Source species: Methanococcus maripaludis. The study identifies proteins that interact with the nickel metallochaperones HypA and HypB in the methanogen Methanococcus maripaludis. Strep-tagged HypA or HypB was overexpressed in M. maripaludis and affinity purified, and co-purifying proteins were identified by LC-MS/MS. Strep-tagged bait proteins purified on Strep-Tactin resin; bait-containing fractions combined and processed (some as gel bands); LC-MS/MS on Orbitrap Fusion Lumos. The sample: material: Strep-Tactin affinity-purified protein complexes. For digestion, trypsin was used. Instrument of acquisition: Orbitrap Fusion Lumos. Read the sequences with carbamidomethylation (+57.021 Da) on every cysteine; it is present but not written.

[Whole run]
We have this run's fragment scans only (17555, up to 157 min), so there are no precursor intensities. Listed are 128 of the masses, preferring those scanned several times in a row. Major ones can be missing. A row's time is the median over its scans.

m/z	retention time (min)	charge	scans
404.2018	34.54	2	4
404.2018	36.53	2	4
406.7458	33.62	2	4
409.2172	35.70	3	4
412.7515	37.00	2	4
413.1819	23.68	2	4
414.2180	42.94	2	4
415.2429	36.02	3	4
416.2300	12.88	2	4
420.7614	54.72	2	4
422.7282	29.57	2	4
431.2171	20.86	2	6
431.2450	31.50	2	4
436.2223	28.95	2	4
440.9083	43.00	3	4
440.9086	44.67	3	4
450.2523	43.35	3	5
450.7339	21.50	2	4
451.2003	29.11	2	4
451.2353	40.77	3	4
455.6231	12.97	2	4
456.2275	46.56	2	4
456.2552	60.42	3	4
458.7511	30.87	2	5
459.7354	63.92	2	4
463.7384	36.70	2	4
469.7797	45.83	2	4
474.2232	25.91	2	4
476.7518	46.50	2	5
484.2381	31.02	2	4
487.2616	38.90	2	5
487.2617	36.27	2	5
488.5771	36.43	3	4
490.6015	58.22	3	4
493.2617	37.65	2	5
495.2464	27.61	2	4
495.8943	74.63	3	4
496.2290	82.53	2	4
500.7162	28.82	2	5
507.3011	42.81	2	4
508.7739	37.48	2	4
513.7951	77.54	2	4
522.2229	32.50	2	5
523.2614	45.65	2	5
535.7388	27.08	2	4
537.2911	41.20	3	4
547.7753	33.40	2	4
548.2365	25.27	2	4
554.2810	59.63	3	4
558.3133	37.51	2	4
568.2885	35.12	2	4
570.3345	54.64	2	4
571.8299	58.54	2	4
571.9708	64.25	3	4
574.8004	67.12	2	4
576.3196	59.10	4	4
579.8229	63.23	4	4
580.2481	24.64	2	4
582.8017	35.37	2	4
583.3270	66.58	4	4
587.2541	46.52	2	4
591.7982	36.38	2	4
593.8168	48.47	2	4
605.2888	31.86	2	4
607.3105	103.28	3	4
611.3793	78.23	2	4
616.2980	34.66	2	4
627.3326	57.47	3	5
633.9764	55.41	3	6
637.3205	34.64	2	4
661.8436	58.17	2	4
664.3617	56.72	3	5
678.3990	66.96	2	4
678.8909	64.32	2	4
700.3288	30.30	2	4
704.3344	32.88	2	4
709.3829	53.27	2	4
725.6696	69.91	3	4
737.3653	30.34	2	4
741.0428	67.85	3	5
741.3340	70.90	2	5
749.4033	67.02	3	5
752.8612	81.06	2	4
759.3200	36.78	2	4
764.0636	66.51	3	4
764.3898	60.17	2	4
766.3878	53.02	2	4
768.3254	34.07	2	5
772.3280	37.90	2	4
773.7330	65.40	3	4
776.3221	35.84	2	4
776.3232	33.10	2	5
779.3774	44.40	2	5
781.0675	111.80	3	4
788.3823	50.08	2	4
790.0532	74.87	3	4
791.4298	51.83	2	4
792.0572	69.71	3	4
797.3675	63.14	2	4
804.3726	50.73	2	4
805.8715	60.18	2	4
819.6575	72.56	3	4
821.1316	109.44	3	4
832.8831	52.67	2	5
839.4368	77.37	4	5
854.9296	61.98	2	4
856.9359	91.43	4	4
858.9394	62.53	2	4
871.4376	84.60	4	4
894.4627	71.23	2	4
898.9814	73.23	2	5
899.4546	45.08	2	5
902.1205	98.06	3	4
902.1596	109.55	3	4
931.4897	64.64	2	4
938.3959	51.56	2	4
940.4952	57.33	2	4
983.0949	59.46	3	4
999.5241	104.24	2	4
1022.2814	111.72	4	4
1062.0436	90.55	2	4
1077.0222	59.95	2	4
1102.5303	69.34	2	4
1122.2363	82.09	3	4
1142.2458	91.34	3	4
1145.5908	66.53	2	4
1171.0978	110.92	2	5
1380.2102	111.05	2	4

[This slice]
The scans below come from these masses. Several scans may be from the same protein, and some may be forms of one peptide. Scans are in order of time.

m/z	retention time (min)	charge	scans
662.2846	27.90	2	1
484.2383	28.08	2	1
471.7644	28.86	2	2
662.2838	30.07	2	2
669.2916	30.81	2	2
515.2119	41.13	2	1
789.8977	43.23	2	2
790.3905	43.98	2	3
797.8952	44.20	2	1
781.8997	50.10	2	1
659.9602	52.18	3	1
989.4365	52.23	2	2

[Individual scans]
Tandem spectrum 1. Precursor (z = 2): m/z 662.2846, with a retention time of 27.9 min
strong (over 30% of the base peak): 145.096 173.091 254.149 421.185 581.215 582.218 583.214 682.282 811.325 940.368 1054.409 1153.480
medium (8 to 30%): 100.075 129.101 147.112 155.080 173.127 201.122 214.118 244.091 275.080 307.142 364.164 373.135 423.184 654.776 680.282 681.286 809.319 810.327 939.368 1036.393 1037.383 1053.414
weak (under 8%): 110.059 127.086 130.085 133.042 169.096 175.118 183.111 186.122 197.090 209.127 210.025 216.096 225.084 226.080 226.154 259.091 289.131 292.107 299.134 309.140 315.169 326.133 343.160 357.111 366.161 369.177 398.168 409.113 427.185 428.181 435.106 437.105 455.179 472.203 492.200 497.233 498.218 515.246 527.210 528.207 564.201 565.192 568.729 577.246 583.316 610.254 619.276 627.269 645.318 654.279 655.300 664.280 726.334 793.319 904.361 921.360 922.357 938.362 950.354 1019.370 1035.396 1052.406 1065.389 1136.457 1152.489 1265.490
First choice: ATVNEEVCGGCK [99%]
Fragment ions:
254.149  b3-H2O
173.091  b2
421.185  y4
581.215  y5
145.096  a2
155.080  b2-H2O
364.164  y3
680.282  y6
373.135  internal-NEE
307.142  y2
809.319  y7
147.112  y1
275.080  internal-CGG
129.101  y1-H2O
938.362  y8
472.203  internal-VNEE
343.160  internal-VNE
1052.406  y9
498.218  b5-NH3
497.233  b5-H2O
133.042  imm(C(cam))
289.131  y2-H2O
369.177  b4-NH3
726.334  b7-NH3
515.246  b5
435.106  internal-CGGC
130.085  y1-NH3

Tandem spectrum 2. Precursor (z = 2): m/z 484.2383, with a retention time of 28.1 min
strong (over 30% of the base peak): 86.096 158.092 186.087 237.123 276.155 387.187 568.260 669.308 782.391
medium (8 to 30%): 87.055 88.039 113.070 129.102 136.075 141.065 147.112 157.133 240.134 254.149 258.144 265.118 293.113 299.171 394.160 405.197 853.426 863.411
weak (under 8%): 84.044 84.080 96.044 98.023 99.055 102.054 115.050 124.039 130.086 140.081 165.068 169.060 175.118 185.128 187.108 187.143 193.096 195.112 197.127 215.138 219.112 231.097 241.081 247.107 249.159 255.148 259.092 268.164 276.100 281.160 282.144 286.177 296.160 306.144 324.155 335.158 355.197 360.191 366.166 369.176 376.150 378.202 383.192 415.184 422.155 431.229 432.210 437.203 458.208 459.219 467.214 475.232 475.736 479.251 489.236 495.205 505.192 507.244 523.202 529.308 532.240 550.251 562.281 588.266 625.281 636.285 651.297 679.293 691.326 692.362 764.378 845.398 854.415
First choice: NAITYEEK [99%]
Fragment ions:
669.308  y5
158.092  a2
782.391  y6
186.087  b2
237.123  internal-TY-CO
86.096  imm(L/I)
276.155  y2
568.260  y4
387.187  y3-H2O
258.144  y2-H2O
265.118  internal-TY
299.171  b3
405.197  y3
136.075  imm(Y)
147.112  y1
129.102  y1-H2O
293.113  internal-YE
394.160  internal-TYE
87.055  a1
157.133  internal-AI-CO
853.426  y7
259.092  internal-EE
523.202  internal-TYEE
282.144  b3-NH3
422.155  internal-YEE
130.086  y1-NH3
360.191  internal-ITY-H2O
84.080  imm(K-NH3)
215.138  internal-IT
169.060  b2-NH3
651.297  y5-H2O
507.244  internal-ITYE
281.160  b3-H2O
187.143  internal-IT-CO
764.378  y6-H2O
185.128  internal-AI
550.251  y4-H2O
247.107  internal-TY-H2O
383.192  b4-NH3
335.158  y5^2
376.150  internal-TYE-H2O
84.044  imm(E-H2O)
197.127  internal-IT-H2O
241.081  internal-EE-H2O
102.054  imm(E)
231.097  internal-EE-CO
286.177  internal-AIT
268.164  internal-AIT-H2O
475.232  precursor-H2O^2
378.202  internal-ITY

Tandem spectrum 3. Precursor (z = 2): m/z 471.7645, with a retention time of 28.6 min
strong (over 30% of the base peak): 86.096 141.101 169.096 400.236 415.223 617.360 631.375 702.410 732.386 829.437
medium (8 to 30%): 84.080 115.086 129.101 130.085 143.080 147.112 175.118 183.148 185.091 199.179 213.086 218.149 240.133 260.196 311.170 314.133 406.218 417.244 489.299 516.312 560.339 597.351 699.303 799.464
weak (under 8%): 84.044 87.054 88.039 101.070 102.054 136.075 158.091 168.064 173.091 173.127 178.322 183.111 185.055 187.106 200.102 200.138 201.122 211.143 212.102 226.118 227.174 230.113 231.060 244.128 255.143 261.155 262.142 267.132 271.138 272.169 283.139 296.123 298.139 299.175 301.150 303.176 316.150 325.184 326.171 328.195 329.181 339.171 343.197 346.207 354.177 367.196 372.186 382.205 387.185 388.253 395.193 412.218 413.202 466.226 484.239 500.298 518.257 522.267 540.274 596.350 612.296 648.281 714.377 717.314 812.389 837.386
First choice: IPDTVAQAK [99%]
Fragment ions:
415.223  y8^2
86.096  imm(L/I)
732.386  y7
617.360  y6
829.437  y8
417.244  y4
147.112  y1
129.101  y1-H2O
406.218  y8-H2O^2
314.133  internal-PDT
516.312  y5
183.148  a2
218.149  y2
130.085  y1-NH3
84.080  imm(K-NH3)
211.143  b2
329.181  y3-NH3
298.139  internal-DTV-H2O
346.207  y3
612.296  internal-PDTVAQ
484.239  internal-PDTVA
413.202  internal-PDTV
84.044  imm(Q-NH3)
296.123  internal-PDT-H2O
714.377  y7-H2O
387.185  internal-DTVA
101.070  imm(Q)
201.122  y2-NH3
316.150  internal-DTV
200.138  y2-H2O
88.039  imm(D)
271.138  internal-AQA
328.195  y3-H2O
326.171  b3

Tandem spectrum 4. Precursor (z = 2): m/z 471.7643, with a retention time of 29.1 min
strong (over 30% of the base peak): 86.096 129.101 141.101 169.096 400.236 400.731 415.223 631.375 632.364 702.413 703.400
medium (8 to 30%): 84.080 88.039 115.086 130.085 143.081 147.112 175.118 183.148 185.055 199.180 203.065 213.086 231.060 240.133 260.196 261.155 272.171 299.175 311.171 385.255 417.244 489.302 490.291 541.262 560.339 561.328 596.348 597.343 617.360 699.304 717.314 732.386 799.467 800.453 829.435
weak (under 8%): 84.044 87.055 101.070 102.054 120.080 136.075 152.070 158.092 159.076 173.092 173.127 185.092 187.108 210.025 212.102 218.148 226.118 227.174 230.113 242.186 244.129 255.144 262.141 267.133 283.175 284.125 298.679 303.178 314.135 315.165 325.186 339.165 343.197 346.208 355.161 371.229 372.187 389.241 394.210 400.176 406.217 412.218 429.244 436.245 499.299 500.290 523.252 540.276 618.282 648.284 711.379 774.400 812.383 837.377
Same precursor as scan 3 and at about the same time. The peaks in common include that scan's y1, y2, y3, y4, y6, y7, y8 and y8^2.
First choice: IPDTVAQAK [95%]
Fragment ions:
86.096  imm(L/I)
415.223  y8^2
129.101  y1-H2O
147.112  y1
732.386  y7
130.085  y1-NH3
84.080  imm(K-NH3)
829.435  y8
617.360  y6
183.148  a2
88.039  imm(D)
417.244  y4
84.044  imm(Q-NH3)
406.217  y8-H2O^2
218.148  y2
346.208  y3
101.070  imm(Q)

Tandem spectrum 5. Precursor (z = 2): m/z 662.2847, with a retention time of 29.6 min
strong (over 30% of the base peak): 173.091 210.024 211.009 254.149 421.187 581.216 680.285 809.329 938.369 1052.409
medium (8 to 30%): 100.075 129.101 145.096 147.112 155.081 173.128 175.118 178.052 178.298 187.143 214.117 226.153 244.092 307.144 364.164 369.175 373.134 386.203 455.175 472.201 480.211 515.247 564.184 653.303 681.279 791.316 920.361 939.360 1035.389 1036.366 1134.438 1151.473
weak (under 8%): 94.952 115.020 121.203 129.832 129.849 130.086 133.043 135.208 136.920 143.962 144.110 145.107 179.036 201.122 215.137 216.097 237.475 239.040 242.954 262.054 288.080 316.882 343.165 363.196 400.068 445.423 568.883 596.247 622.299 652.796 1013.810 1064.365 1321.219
Same precursor as scan 1, but 2 min later. Shared peaks include that scan's y2, y3, y4, y5, y6, y7, y8 and y9.
First choice: ATVNEEVCGGCK [99%]
Fragment ions:
1052.409  y9
581.216  y5
680.285  y6
938.369  y8
809.329  y7
421.187  y4
254.149  b3-H2O
173.091  b2
173.128  internal-TV-CO
1151.473  y10
145.096  a2
129.101  y1-H2O
307.144  y2
364.164  y3
244.092  internal-NE
1035.389  y9-NH3
920.361  y8-H2O
155.081  b2-H2O
214.117  internal-VN
147.112  y1
791.316  y7-H2O
373.134  internal-NEE
386.203  b4
515.247  b5
472.201  internal-VNEE
564.184  y5-NH3
369.175  b4-NH3
130.086  y1-NH3
216.097  internal-NE-CO
201.122  internal-TV
133.043  imm(C(cam))

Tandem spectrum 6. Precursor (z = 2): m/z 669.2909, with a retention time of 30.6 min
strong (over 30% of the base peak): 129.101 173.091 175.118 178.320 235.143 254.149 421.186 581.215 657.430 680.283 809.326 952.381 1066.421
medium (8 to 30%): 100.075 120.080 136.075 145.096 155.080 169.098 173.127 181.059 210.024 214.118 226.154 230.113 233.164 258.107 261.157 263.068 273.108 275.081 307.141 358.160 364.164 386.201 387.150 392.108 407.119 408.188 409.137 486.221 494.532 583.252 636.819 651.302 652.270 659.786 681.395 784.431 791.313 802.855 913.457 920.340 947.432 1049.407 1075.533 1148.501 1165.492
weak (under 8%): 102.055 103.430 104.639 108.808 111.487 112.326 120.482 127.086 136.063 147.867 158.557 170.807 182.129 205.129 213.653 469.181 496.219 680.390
Relative to scan 5, this peptide measures about 14.01 Da heavier. Shared peaks include that scan's b2, b4, y2, y3, y4, y5, y6 and y7. Shifted by that mass: scan 5's y8 to 952.381, y9 to 1066.421, y10 to 1165.492.
First choice: ATVNE(me)EVCGGCK [90%]
Fragment ions:
1066.421  y9
952.381  y8
809.326  y7
581.215  y5
680.283  y6
421.186  y4
254.149  b3-H2O
173.091  b2
129.101  y1-H2O
145.096  a2
214.118  internal-VN
258.107  internal-NE(me)
791.313  y7-H2O
1165.492  y10
307.141  y2
387.150  internal-NE(me)E
364.164  y3
155.080  b2-H2O
1049.407  y9-NH3
230.113  internal-NE(me)-CO
486.221  internal-VNE(me)E
583.252  y10^2
273.108  internal-E(me)E
386.201  b4
275.081  internal-CGG
102.055  imm(E)

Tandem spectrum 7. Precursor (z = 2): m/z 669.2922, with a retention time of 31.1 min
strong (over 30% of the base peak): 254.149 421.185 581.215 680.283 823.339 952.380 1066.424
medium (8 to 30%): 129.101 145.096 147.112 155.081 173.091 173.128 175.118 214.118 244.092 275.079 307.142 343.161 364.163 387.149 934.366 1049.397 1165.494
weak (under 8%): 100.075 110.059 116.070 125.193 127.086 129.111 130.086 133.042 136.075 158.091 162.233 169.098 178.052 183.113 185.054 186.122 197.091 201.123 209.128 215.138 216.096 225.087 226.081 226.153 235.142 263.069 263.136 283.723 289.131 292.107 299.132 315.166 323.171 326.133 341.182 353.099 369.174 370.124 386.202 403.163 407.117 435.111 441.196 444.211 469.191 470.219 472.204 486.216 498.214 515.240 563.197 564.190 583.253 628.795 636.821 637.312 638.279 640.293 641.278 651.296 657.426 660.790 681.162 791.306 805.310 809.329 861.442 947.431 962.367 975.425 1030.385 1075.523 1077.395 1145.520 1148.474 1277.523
Same precursor as scan 6. A modification may sit on another residue here, which would move the fragments between the two sites. Recurring here: that scan's y3, y4, y5, y6, y8, y9, y10 and y10^2.
First choice: ATVNEE(me)VCGGCK [90%]
Fragment ions:
581.215  y5
1066.424  y9
823.339  y7
680.283  y6
952.380  y8
421.185  y4
254.149  b3-H2O
173.091  b2
1165.494  y10
145.096  a2
307.142  y2
173.128  internal-TV-CO
387.149  internal-NEE(me)
244.092  internal-NE
364.163  y3
934.366  y8-H2O
1049.397  y9-NH3
214.118  internal-VN
155.081  b2-H2O
129.101  y1-H2O
147.112  y1
275.079  internal-CGG
343.161  internal-VNE
435.111  internal-CGGC
1148.474  y10-NH3
369.174  b4-NH3
226.081  internal-NE-H2O
201.123  internal-TV
564.190  y5-NH3
486.216  internal-VNEE(me)
498.214  b5-NH3
641.278  b6-NH3
315.166  internal-TVN
515.240  b5
386.202  b4
133.042  imm(C(cam))
216.096  internal-NE-CO
130.086  y1-NH3
640.293  b6-H2O
289.131  y2-H2O
183.113  internal-TV-H2O
403.163  internal-E(me)VC
583.253  y10^2
186.122  internal-VN-CO

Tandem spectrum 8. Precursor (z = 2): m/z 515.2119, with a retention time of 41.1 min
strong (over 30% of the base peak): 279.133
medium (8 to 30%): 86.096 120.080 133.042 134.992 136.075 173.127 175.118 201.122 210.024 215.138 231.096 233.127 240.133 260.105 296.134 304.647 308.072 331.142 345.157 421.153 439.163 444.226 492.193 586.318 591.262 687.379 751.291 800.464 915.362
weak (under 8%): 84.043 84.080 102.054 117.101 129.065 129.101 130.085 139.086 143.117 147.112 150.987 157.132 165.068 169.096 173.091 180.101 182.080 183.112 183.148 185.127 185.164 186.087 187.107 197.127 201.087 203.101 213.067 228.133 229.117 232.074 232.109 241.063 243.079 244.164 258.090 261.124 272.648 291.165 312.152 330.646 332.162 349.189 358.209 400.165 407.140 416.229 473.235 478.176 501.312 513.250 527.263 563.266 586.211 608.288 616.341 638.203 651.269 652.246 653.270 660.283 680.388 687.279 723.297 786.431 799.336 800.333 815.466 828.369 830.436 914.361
First choice: VCALM(ox)CPY [99%]
Fragment ions:
279.133  y2
86.096  imm(L/I)
331.142  b3
444.226  b4
492.193  internal-CALM(ox)
439.163  y3
133.042  imm(C(cam))
136.075  imm(Y)
751.291  b6
591.262  b5
260.105  b2
345.157  internal-CAL
421.153  y3-H2O
332.162  internal-ALM(ox)
182.080  y1
527.263  b5-CH4SO
723.297  a6
261.124  y2-H2O
416.229  a4
563.266  a5
232.109  a2

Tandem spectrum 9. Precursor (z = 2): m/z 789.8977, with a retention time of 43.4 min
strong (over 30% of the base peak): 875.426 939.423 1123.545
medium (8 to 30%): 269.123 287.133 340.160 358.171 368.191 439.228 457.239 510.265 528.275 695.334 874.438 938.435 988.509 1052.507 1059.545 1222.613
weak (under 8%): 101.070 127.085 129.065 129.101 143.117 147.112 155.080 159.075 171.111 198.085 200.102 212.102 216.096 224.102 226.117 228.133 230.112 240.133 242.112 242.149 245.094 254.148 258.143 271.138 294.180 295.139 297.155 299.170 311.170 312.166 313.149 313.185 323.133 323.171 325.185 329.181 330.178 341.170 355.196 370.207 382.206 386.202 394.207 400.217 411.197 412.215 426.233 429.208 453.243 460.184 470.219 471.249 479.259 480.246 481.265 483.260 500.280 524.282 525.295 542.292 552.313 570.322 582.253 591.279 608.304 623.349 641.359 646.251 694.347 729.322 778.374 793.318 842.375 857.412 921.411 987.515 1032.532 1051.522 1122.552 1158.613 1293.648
First choice: GAASAVAIPM(ox)SQGQFK [99%]
Fragment ions:
340.160  b5-H2O
269.123  b4-H2O
528.275  b7
358.171  b5
439.228  b6-H2O
938.435  y8
457.239  b6
874.438  y8-CH4SO
510.265  b7-H2O
287.133  b4
329.181  internal-ASAV
200.102  b3
641.359  b8
212.102  internal-AAS-H2O
294.180  y2
623.349  b8-H2O
242.149  internal-AVA
330.178  a5
258.143  internal-SAV
500.280  a7
230.112  internal-AAS
479.259  y4
921.411  y8-NH3
129.065  b2
460.184  internal-PM(ox)SQ
694.347  y6
1122.552  y10
1051.522  y9
129.101  y1-H2O
147.112  y1
987.515  y9-CH4SO
101.070  a2
240.133  internal-SAV-H2O

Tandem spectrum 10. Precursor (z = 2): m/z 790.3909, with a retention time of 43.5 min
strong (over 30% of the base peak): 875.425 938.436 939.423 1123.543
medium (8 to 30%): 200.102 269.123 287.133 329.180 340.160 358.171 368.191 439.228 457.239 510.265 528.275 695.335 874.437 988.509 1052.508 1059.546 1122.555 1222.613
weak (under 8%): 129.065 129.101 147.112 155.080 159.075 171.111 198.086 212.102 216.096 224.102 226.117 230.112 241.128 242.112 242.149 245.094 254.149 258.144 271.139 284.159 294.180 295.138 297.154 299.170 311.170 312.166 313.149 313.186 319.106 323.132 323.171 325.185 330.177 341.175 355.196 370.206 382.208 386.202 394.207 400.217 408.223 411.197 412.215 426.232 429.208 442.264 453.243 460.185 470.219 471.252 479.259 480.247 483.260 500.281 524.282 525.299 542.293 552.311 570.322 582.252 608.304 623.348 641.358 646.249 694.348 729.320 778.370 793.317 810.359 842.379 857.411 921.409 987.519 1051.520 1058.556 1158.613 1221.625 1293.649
Relative to scan 9, this peptide measures about 0.99 Da heavier. Recurring here: scan 9's b4, b5, b6, b7, b8, y1, y2 and y4. Shifted by that mass: that scan's y6 to 695.335, y8 to 939.423, y9 to 1052.508, y10 to 1123.543.
First choice: GAASAVAIPM(ox)SQ(deam)GQFK [70%]; else GAASAVAIPM(ox)SQGQ(deam)FK [25%]
The peaks do not settle the modification site.
Fragment ions under the best match:
939.423  y8
875.425  y8-CH4SO
1123.543  y10
1052.508  y9
340.160  b5-H2O
528.275  b7
269.123  b4-H2O
439.228  b6-H2O
358.171  b5
1059.546  y10-CH4SO
457.239  b6
1222.613  y11
988.509  y9-CH4SO
510.265  b7-H2O
695.335  y6
200.102  b3
329.180  internal-ASAV
287.133  b4
641.358  b8
479.259  y4
212.102  internal-AAS-H2O
500.281  a7
1158.613  y11-CH4SO
623.348  b8-H2O
294.180  y2
646.249  internal-PM(ox)SQ(deam)GQ
921.409  y8-H2O
245.094  internal-PM(ox)
258.144  internal-SAV
330.177  a5
242.149  internal-AVA
230.112  internal-AAS
159.075  internal-AS
1293.649  y12
608.304  y5
129.065  b2
470.219  y8^2
171.111  internal-AV
842.379  y7
778.370  y7-CH4SO
129.101  y1-H2O
147.112  y1

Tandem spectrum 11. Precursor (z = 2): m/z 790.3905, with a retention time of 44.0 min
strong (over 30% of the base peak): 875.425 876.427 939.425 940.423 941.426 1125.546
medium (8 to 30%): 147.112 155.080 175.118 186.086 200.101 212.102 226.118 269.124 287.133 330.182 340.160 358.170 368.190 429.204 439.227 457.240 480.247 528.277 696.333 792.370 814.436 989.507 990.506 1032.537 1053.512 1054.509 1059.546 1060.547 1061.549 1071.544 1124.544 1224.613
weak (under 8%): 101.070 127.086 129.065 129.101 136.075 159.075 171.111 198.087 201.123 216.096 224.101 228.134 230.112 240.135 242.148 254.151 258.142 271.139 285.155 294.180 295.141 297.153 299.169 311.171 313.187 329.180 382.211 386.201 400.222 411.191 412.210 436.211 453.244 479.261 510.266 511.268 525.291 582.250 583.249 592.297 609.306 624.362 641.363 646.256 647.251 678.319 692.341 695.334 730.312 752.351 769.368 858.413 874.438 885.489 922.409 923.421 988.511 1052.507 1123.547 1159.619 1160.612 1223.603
Against scan 9, the neutral mass is about 0.99 Da heavier. Shared peaks include that scan's b4, b5, b6, b7, b8, y1, y2 and y4. Moved by the same mass: that scan's y6 to 695.334, y8 to 939.425, y9 to 1052.507, y10 to 1123.547.
First choice: GAASAVAIPM(ox)SQ(deam)GQFK [65%]; else GAASAVAIPM(ox)SQGQ(deam)FK [30%]
The peaks do not settle the modification site.
Fragment ions under the best match:
875.425  y8-CH4SO
939.425  y8
269.124  b4-H2O
340.160  b5-H2O
528.277  b7
439.227  b6-H2O
358.170  b5
200.101  b3
287.133  b4
1060.547  y10-CH4SO 13C
457.240  b6
1059.546  y10-CH4SO
147.112  y1
212.102  internal-AAS-H2O
695.334  y6
294.180  y2
230.112  internal-AAS
510.266  b7-H2O
1052.507  y9
329.180  internal-ASAV
129.101  y1-H2O
988.511  y9-CH4SO
129.065  b2
641.363  b8
258.142  internal-SAV
923.421  y8-NH3 13C
240.135  internal-SAV-H2O
1123.547  y10
922.409  y8-NH3
101.070  a2
479.261  y4
242.148  internal-AVA
678.319  y6-NH3

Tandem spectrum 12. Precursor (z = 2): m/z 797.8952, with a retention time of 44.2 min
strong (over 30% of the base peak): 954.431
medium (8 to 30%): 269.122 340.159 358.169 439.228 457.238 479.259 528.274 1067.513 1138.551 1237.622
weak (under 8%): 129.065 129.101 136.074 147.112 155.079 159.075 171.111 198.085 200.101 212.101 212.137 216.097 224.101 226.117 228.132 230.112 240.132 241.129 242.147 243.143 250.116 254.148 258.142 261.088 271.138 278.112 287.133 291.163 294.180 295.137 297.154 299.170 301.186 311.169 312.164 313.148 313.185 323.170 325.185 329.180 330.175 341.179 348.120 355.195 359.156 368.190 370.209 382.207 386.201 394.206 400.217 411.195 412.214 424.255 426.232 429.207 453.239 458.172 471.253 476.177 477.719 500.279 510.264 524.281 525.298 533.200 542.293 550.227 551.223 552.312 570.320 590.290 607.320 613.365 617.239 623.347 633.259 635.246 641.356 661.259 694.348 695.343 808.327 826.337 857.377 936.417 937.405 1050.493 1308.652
Relative to scan 9, the neutral mass is about 16.00 Da heavier. The peaks in common include that scan's b5, b6, b7, b8, y1, y2, y4 and y6. Shifted by that mass: scan 9's y8 to 954.431, y9 to 1067.513, y10 to 1138.551.
First choice: GAASAVAIPM(diox)SQGQFK [90%]
Fragment ions:
954.431  y8
1138.551  y10
1067.513  y9
340.159  b5-H2O
269.122  b4-H2O
1237.622  y11
439.228  b6-H2O
528.274  b7
479.259  y4
457.238  b6
358.169  b5
694.348  y6
661.259  internal-PM(diox)SQGQ
510.264  b7-H2O
937.405  y8-NH3
476.177  internal-PM(diox)SQ
641.356  b8
329.180  internal-ASAV
261.088  internal-PM(diox)
212.101  internal-AAS-H2O
200.101  b3
287.133  b4
1308.652  y12
857.377  y7
623.347  b8-H2O
258.142  internal-SAV
500.279  a7
294.180  y2
330.175  a5
242.147  internal-AVA
936.417  y8-H2O
477.719  y8^2
533.200  internal-PM(diox)SQG
348.120  internal-PM(diox)S
171.111  internal-AV
198.085  internal-SQ-H2O
159.075  internal-AS
216.097  internal-SQ
129.065  b2
240.132  internal-SAV-H2O
230.112  internal-AAS
613.365  a8
147.112  y1
129.101  y1-H2O
607.320  y5
1050.493  y9-NH3
590.290  y5-NH3

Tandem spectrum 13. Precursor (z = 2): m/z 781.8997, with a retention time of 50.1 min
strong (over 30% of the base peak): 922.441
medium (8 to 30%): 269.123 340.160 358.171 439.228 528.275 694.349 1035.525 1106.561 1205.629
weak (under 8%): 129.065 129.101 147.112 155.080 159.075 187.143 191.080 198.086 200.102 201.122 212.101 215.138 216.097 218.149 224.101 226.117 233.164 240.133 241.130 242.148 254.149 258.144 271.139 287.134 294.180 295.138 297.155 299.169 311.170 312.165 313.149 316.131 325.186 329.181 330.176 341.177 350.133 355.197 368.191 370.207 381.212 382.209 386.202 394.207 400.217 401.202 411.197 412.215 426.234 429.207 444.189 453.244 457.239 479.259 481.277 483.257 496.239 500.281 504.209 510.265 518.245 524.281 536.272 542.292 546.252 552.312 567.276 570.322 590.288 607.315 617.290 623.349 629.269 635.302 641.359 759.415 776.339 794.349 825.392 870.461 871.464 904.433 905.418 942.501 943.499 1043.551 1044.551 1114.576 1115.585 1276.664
Against scan 9, the neutral mass is about 16.00 Da lighter. Recurring here: that scan's b5, b6, b7, b8, y1, y2, y4 and y6. Shifted by that mass: that scan's y8 to 922.441, y9 to 1035.525, y10 to 1106.561.
First choice: GAASAVAIPMSQGQFK [99%]
Fragment ions:
922.441  y8
1106.561  y10
1035.525  y9
528.275  b7
1205.629  y11
340.160  b5-H2O
269.123  b4-H2O
439.228  b6-H2O
694.349  y6
358.171  b5
479.259  y4
457.239  b6
510.265  b7-H2O
641.359  b8
905.418  y8-NH3
629.269  internal-PMSQGQ
329.181  internal-ASAV
200.102  b3
287.134  b4
147.112  y1
623.349  b8-H2O
607.315  y5
904.433  y8-H2O
825.392  y7
330.176  a5
1276.664  y12
444.189  internal-PMSQ
590.288  y5-NH3
294.180  y2
258.144  internal-SAV
500.281  a7
129.101  y1-H2O
242.148  internal-AVA
240.133  internal-SAV-H2O
316.131  internal-PMS
129.065  b2
198.086  internal-SQ-H2O
159.075  internal-AS
216.097  internal-SQ

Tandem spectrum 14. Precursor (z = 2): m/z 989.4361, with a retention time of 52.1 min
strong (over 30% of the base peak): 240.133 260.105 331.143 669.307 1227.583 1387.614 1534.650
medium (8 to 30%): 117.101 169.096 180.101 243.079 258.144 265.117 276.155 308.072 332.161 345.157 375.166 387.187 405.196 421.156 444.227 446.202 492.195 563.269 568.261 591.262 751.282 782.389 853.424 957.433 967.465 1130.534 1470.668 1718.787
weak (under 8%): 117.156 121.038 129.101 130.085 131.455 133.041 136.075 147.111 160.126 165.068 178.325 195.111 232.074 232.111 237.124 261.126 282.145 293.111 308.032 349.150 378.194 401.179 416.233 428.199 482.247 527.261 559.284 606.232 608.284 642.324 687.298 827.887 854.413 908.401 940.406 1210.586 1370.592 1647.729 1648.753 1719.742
Compared with scan 8, the neutral mass is about 948.45 Da heavier. Shared peaks include that scan's b2, b3, b4, b5 and b6. Moved by the same mass: scan 8's y1 to 1130.534 (y9 here), y2 to 1227.583 (y10 here), y3 to 1387.614 (y11 here).
First choice: VCALM(ox)CPYNAITYEEK [99%]
Fragment ions:
1227.583  y10
331.143  b3
669.307  y5
1387.614  y11
260.105  b2
1534.650  y12
345.157  internal-CAL
782.389  y6
568.261  y4
444.227  b4
446.202  internal-PYNA
492.195  internal-CALM(ox)
853.424  y7
387.187  y3-H2O
967.465  y8
276.155  y2
258.144  y2-H2O
591.262  b5
405.196  y3
308.072  internal-M(ox)C
375.166  internal-PYN
1718.787  y14
957.433  precursor-CH4SO^2
563.269  a5
1130.534  y9
421.156  internal-LM(ox)C
751.282  b6
332.161  internal-ALM(ox)
265.117  internal-TY
147.111  y1
232.074  internal-CA
1647.729  y13
527.261  b5-CH4SO
129.101  y1-H2O
416.233  a4
1370.592  y11-NH3
559.284  internal-PYNAI
237.124  internal-TY-CO
261.126  internal-LM(ox)
130.085  y1-NH3
349.150  internal-YNA
232.111  a2
293.111  internal-YE
136.075  imm(Y)
133.041  imm(C(cam))

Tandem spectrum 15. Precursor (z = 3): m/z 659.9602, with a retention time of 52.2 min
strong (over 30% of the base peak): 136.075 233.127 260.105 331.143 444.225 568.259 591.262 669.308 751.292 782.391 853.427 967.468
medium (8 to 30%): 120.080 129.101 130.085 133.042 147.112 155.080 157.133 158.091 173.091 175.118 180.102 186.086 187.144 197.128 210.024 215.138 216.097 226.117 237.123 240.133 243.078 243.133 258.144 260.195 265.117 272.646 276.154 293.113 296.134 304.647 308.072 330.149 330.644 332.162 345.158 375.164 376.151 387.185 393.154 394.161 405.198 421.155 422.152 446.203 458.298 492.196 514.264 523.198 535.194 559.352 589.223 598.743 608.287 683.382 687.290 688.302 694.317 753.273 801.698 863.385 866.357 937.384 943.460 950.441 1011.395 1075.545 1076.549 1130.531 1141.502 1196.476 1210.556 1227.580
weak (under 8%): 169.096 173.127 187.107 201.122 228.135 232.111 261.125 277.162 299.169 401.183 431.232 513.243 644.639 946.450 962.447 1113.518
The same neutral mass as scan 14, in a different charge state and at about the same time. Shared peaks include scan 14's y3, y4, y5, y6, y7, y8, y9 and y10.
First choice: VCALM(ox)CPYNAITYEEK [99%]
Fragment ions:
669.308  y5
967.468  y8
782.391  y6
751.292  b6
853.427  y7
331.143  b3
136.075  imm(Y)
568.259  y4
591.262  b5
444.225  b4
260.105  b2
375.164  internal-PYN
133.042  imm(C(cam))
387.185  y3-H2O
1227.580  y10
276.154  y2
492.196  internal-CALM(ox)
258.144  y2-H2O
147.112  y1
237.123  internal-TY-CO
405.198  y3
1130.531  y9
345.158  internal-CAL
1210.556  y10-NH3
376.151  internal-TYE-H2O
129.101  y1-H2O
421.155  internal-LM(ox)C
215.138  internal-IT
308.072  internal-M(ox)C
950.441  y8-NH3
535.194  internal-CPYN
1196.476  b10
265.117  internal-TY
394.161  internal-TYE
197.128  internal-IT-H2O
332.162  internal-ALM(ox)
523.198  internal-TYEE
687.290  b6-CH4SO
446.203  internal-PYNA
186.086  internal-NA
158.091  internal-NA-CO
293.113  internal-YE
422.152  internal-YEE
694.317  y11^2
130.085  y1-NH3
1011.395  b8
187.144  internal-IT-CO
299.169  internal-NAI
1113.518  y9-NH3
232.111  a2
261.125  internal-LM(ox)

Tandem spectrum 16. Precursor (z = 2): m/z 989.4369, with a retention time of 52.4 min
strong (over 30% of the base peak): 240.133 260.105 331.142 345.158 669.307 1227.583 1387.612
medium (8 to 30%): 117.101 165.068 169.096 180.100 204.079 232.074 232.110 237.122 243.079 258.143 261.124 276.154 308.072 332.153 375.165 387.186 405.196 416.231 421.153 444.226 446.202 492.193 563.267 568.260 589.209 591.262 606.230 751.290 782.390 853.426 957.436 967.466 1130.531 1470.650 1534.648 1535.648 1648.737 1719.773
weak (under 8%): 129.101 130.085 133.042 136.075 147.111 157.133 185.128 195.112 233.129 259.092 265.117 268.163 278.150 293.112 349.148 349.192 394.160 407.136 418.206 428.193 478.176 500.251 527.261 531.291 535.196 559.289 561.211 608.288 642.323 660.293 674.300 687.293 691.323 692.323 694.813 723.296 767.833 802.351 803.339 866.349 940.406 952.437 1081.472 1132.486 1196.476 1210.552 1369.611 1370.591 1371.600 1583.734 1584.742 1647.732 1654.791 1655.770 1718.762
Same neutral mass as scan 15, in a different charge state and at about the same time. Shared peaks include scan 15's y3, y4, y5, y6, y7, y8, y9 and y10.
First choice: VCALM(ox)CPYNAITYEEK [99%]
Fragment ions:
1227.583  y10
331.142  b3
669.307  y5
1387.612  y11
260.105  b2
345.158  internal-CAL
1535.648  y12 13C
446.202  internal-PYNA
387.186  y3-H2O
568.260  y4
276.154  y2
782.390  y6
967.466  y8
444.226  b4
1534.648  y12
492.193  internal-CALM(ox)
405.196  y3
853.426  y7
258.143  y2-H2O
261.124  internal-LM(ox)
591.262  b5
232.074  internal-CA
1470.650  y12-CH4SO
375.165  internal-PYN
1719.773  y14 13C
416.231  a4
308.072  internal-M(ox)C
421.153  internal-LM(ox)C
232.110  a2
1130.531  y9
957.436  precursor-CH4SO^2
751.290  b6
1648.737  y13 13C
563.267  a5
237.122  internal-TY-CO
204.079  internal-CA-CO
1196.476  b10
559.289  internal-PYNAI
1647.732  y13
1371.600  y11-NH3 13C
687.293  b6-CH4SO
1718.762  y14
527.261  b5-CH4SO
1370.591  y11-NH3
1584.742  y13-CH4SO 13C
129.101  y1-H2O
265.117  internal-TY
147.111  y1
293.112  internal-YE
535.196  internal-CPYN
394.160  internal-TYE
233.129  internal-LM(ox)-CO
136.075  imm(Y)
1210.552  y10-NH3
130.085  y1-NH3
157.133  internal-AL-CO
767.833  y12^2
1583.734  y13-CH4SO
1132.486  b10-CH4SO
185.128  internal-AL
723.296  a6
259.092  internal-EE
133.042  imm(C(cam))
349.148  internal-YNA
1369.611  y11-H2O

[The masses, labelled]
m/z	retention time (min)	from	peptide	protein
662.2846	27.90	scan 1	ATVNEEVCGGCK	hdrA
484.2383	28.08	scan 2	NAITYEEK	hdrA
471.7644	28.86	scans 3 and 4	IPDTVAQAK	hdrA
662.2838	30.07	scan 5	ATVNEEVCGGCK	hdrA
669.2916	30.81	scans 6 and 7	ATVNE(me)EVCGGCK	hdrA
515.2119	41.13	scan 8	VCALM(ox)CPY	hdrA
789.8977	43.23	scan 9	GAASAVAIPM(ox)SQGQFK	hdrA
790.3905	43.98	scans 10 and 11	GAASAVAIPM(ox)SQ(deam)GQFK (site uncertain)	hdrA
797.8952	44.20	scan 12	GAASAVAIPM(diox)SQGQFK	hdrA
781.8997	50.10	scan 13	GAASAVAIPMSQGQFK	hdrA
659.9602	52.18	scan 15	VCALM(ox)CPYNAITYEEK	hdrA
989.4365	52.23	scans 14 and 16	VCALM(ox)CPYNAITYEEK	hdrA

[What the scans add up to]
- Scans 1, 2, 3, 4, 5, 6, 7, 8, 9, 10, 11, 12, 13, 14, 15 and 16: 6 peptides of H(2)/formate:CoB-CoM heterodisulfide,ferredoxin reductase subunit A (hdrA, Q6LWL2). These scans cover residues 547-571 and 577-604 of its 658 residues.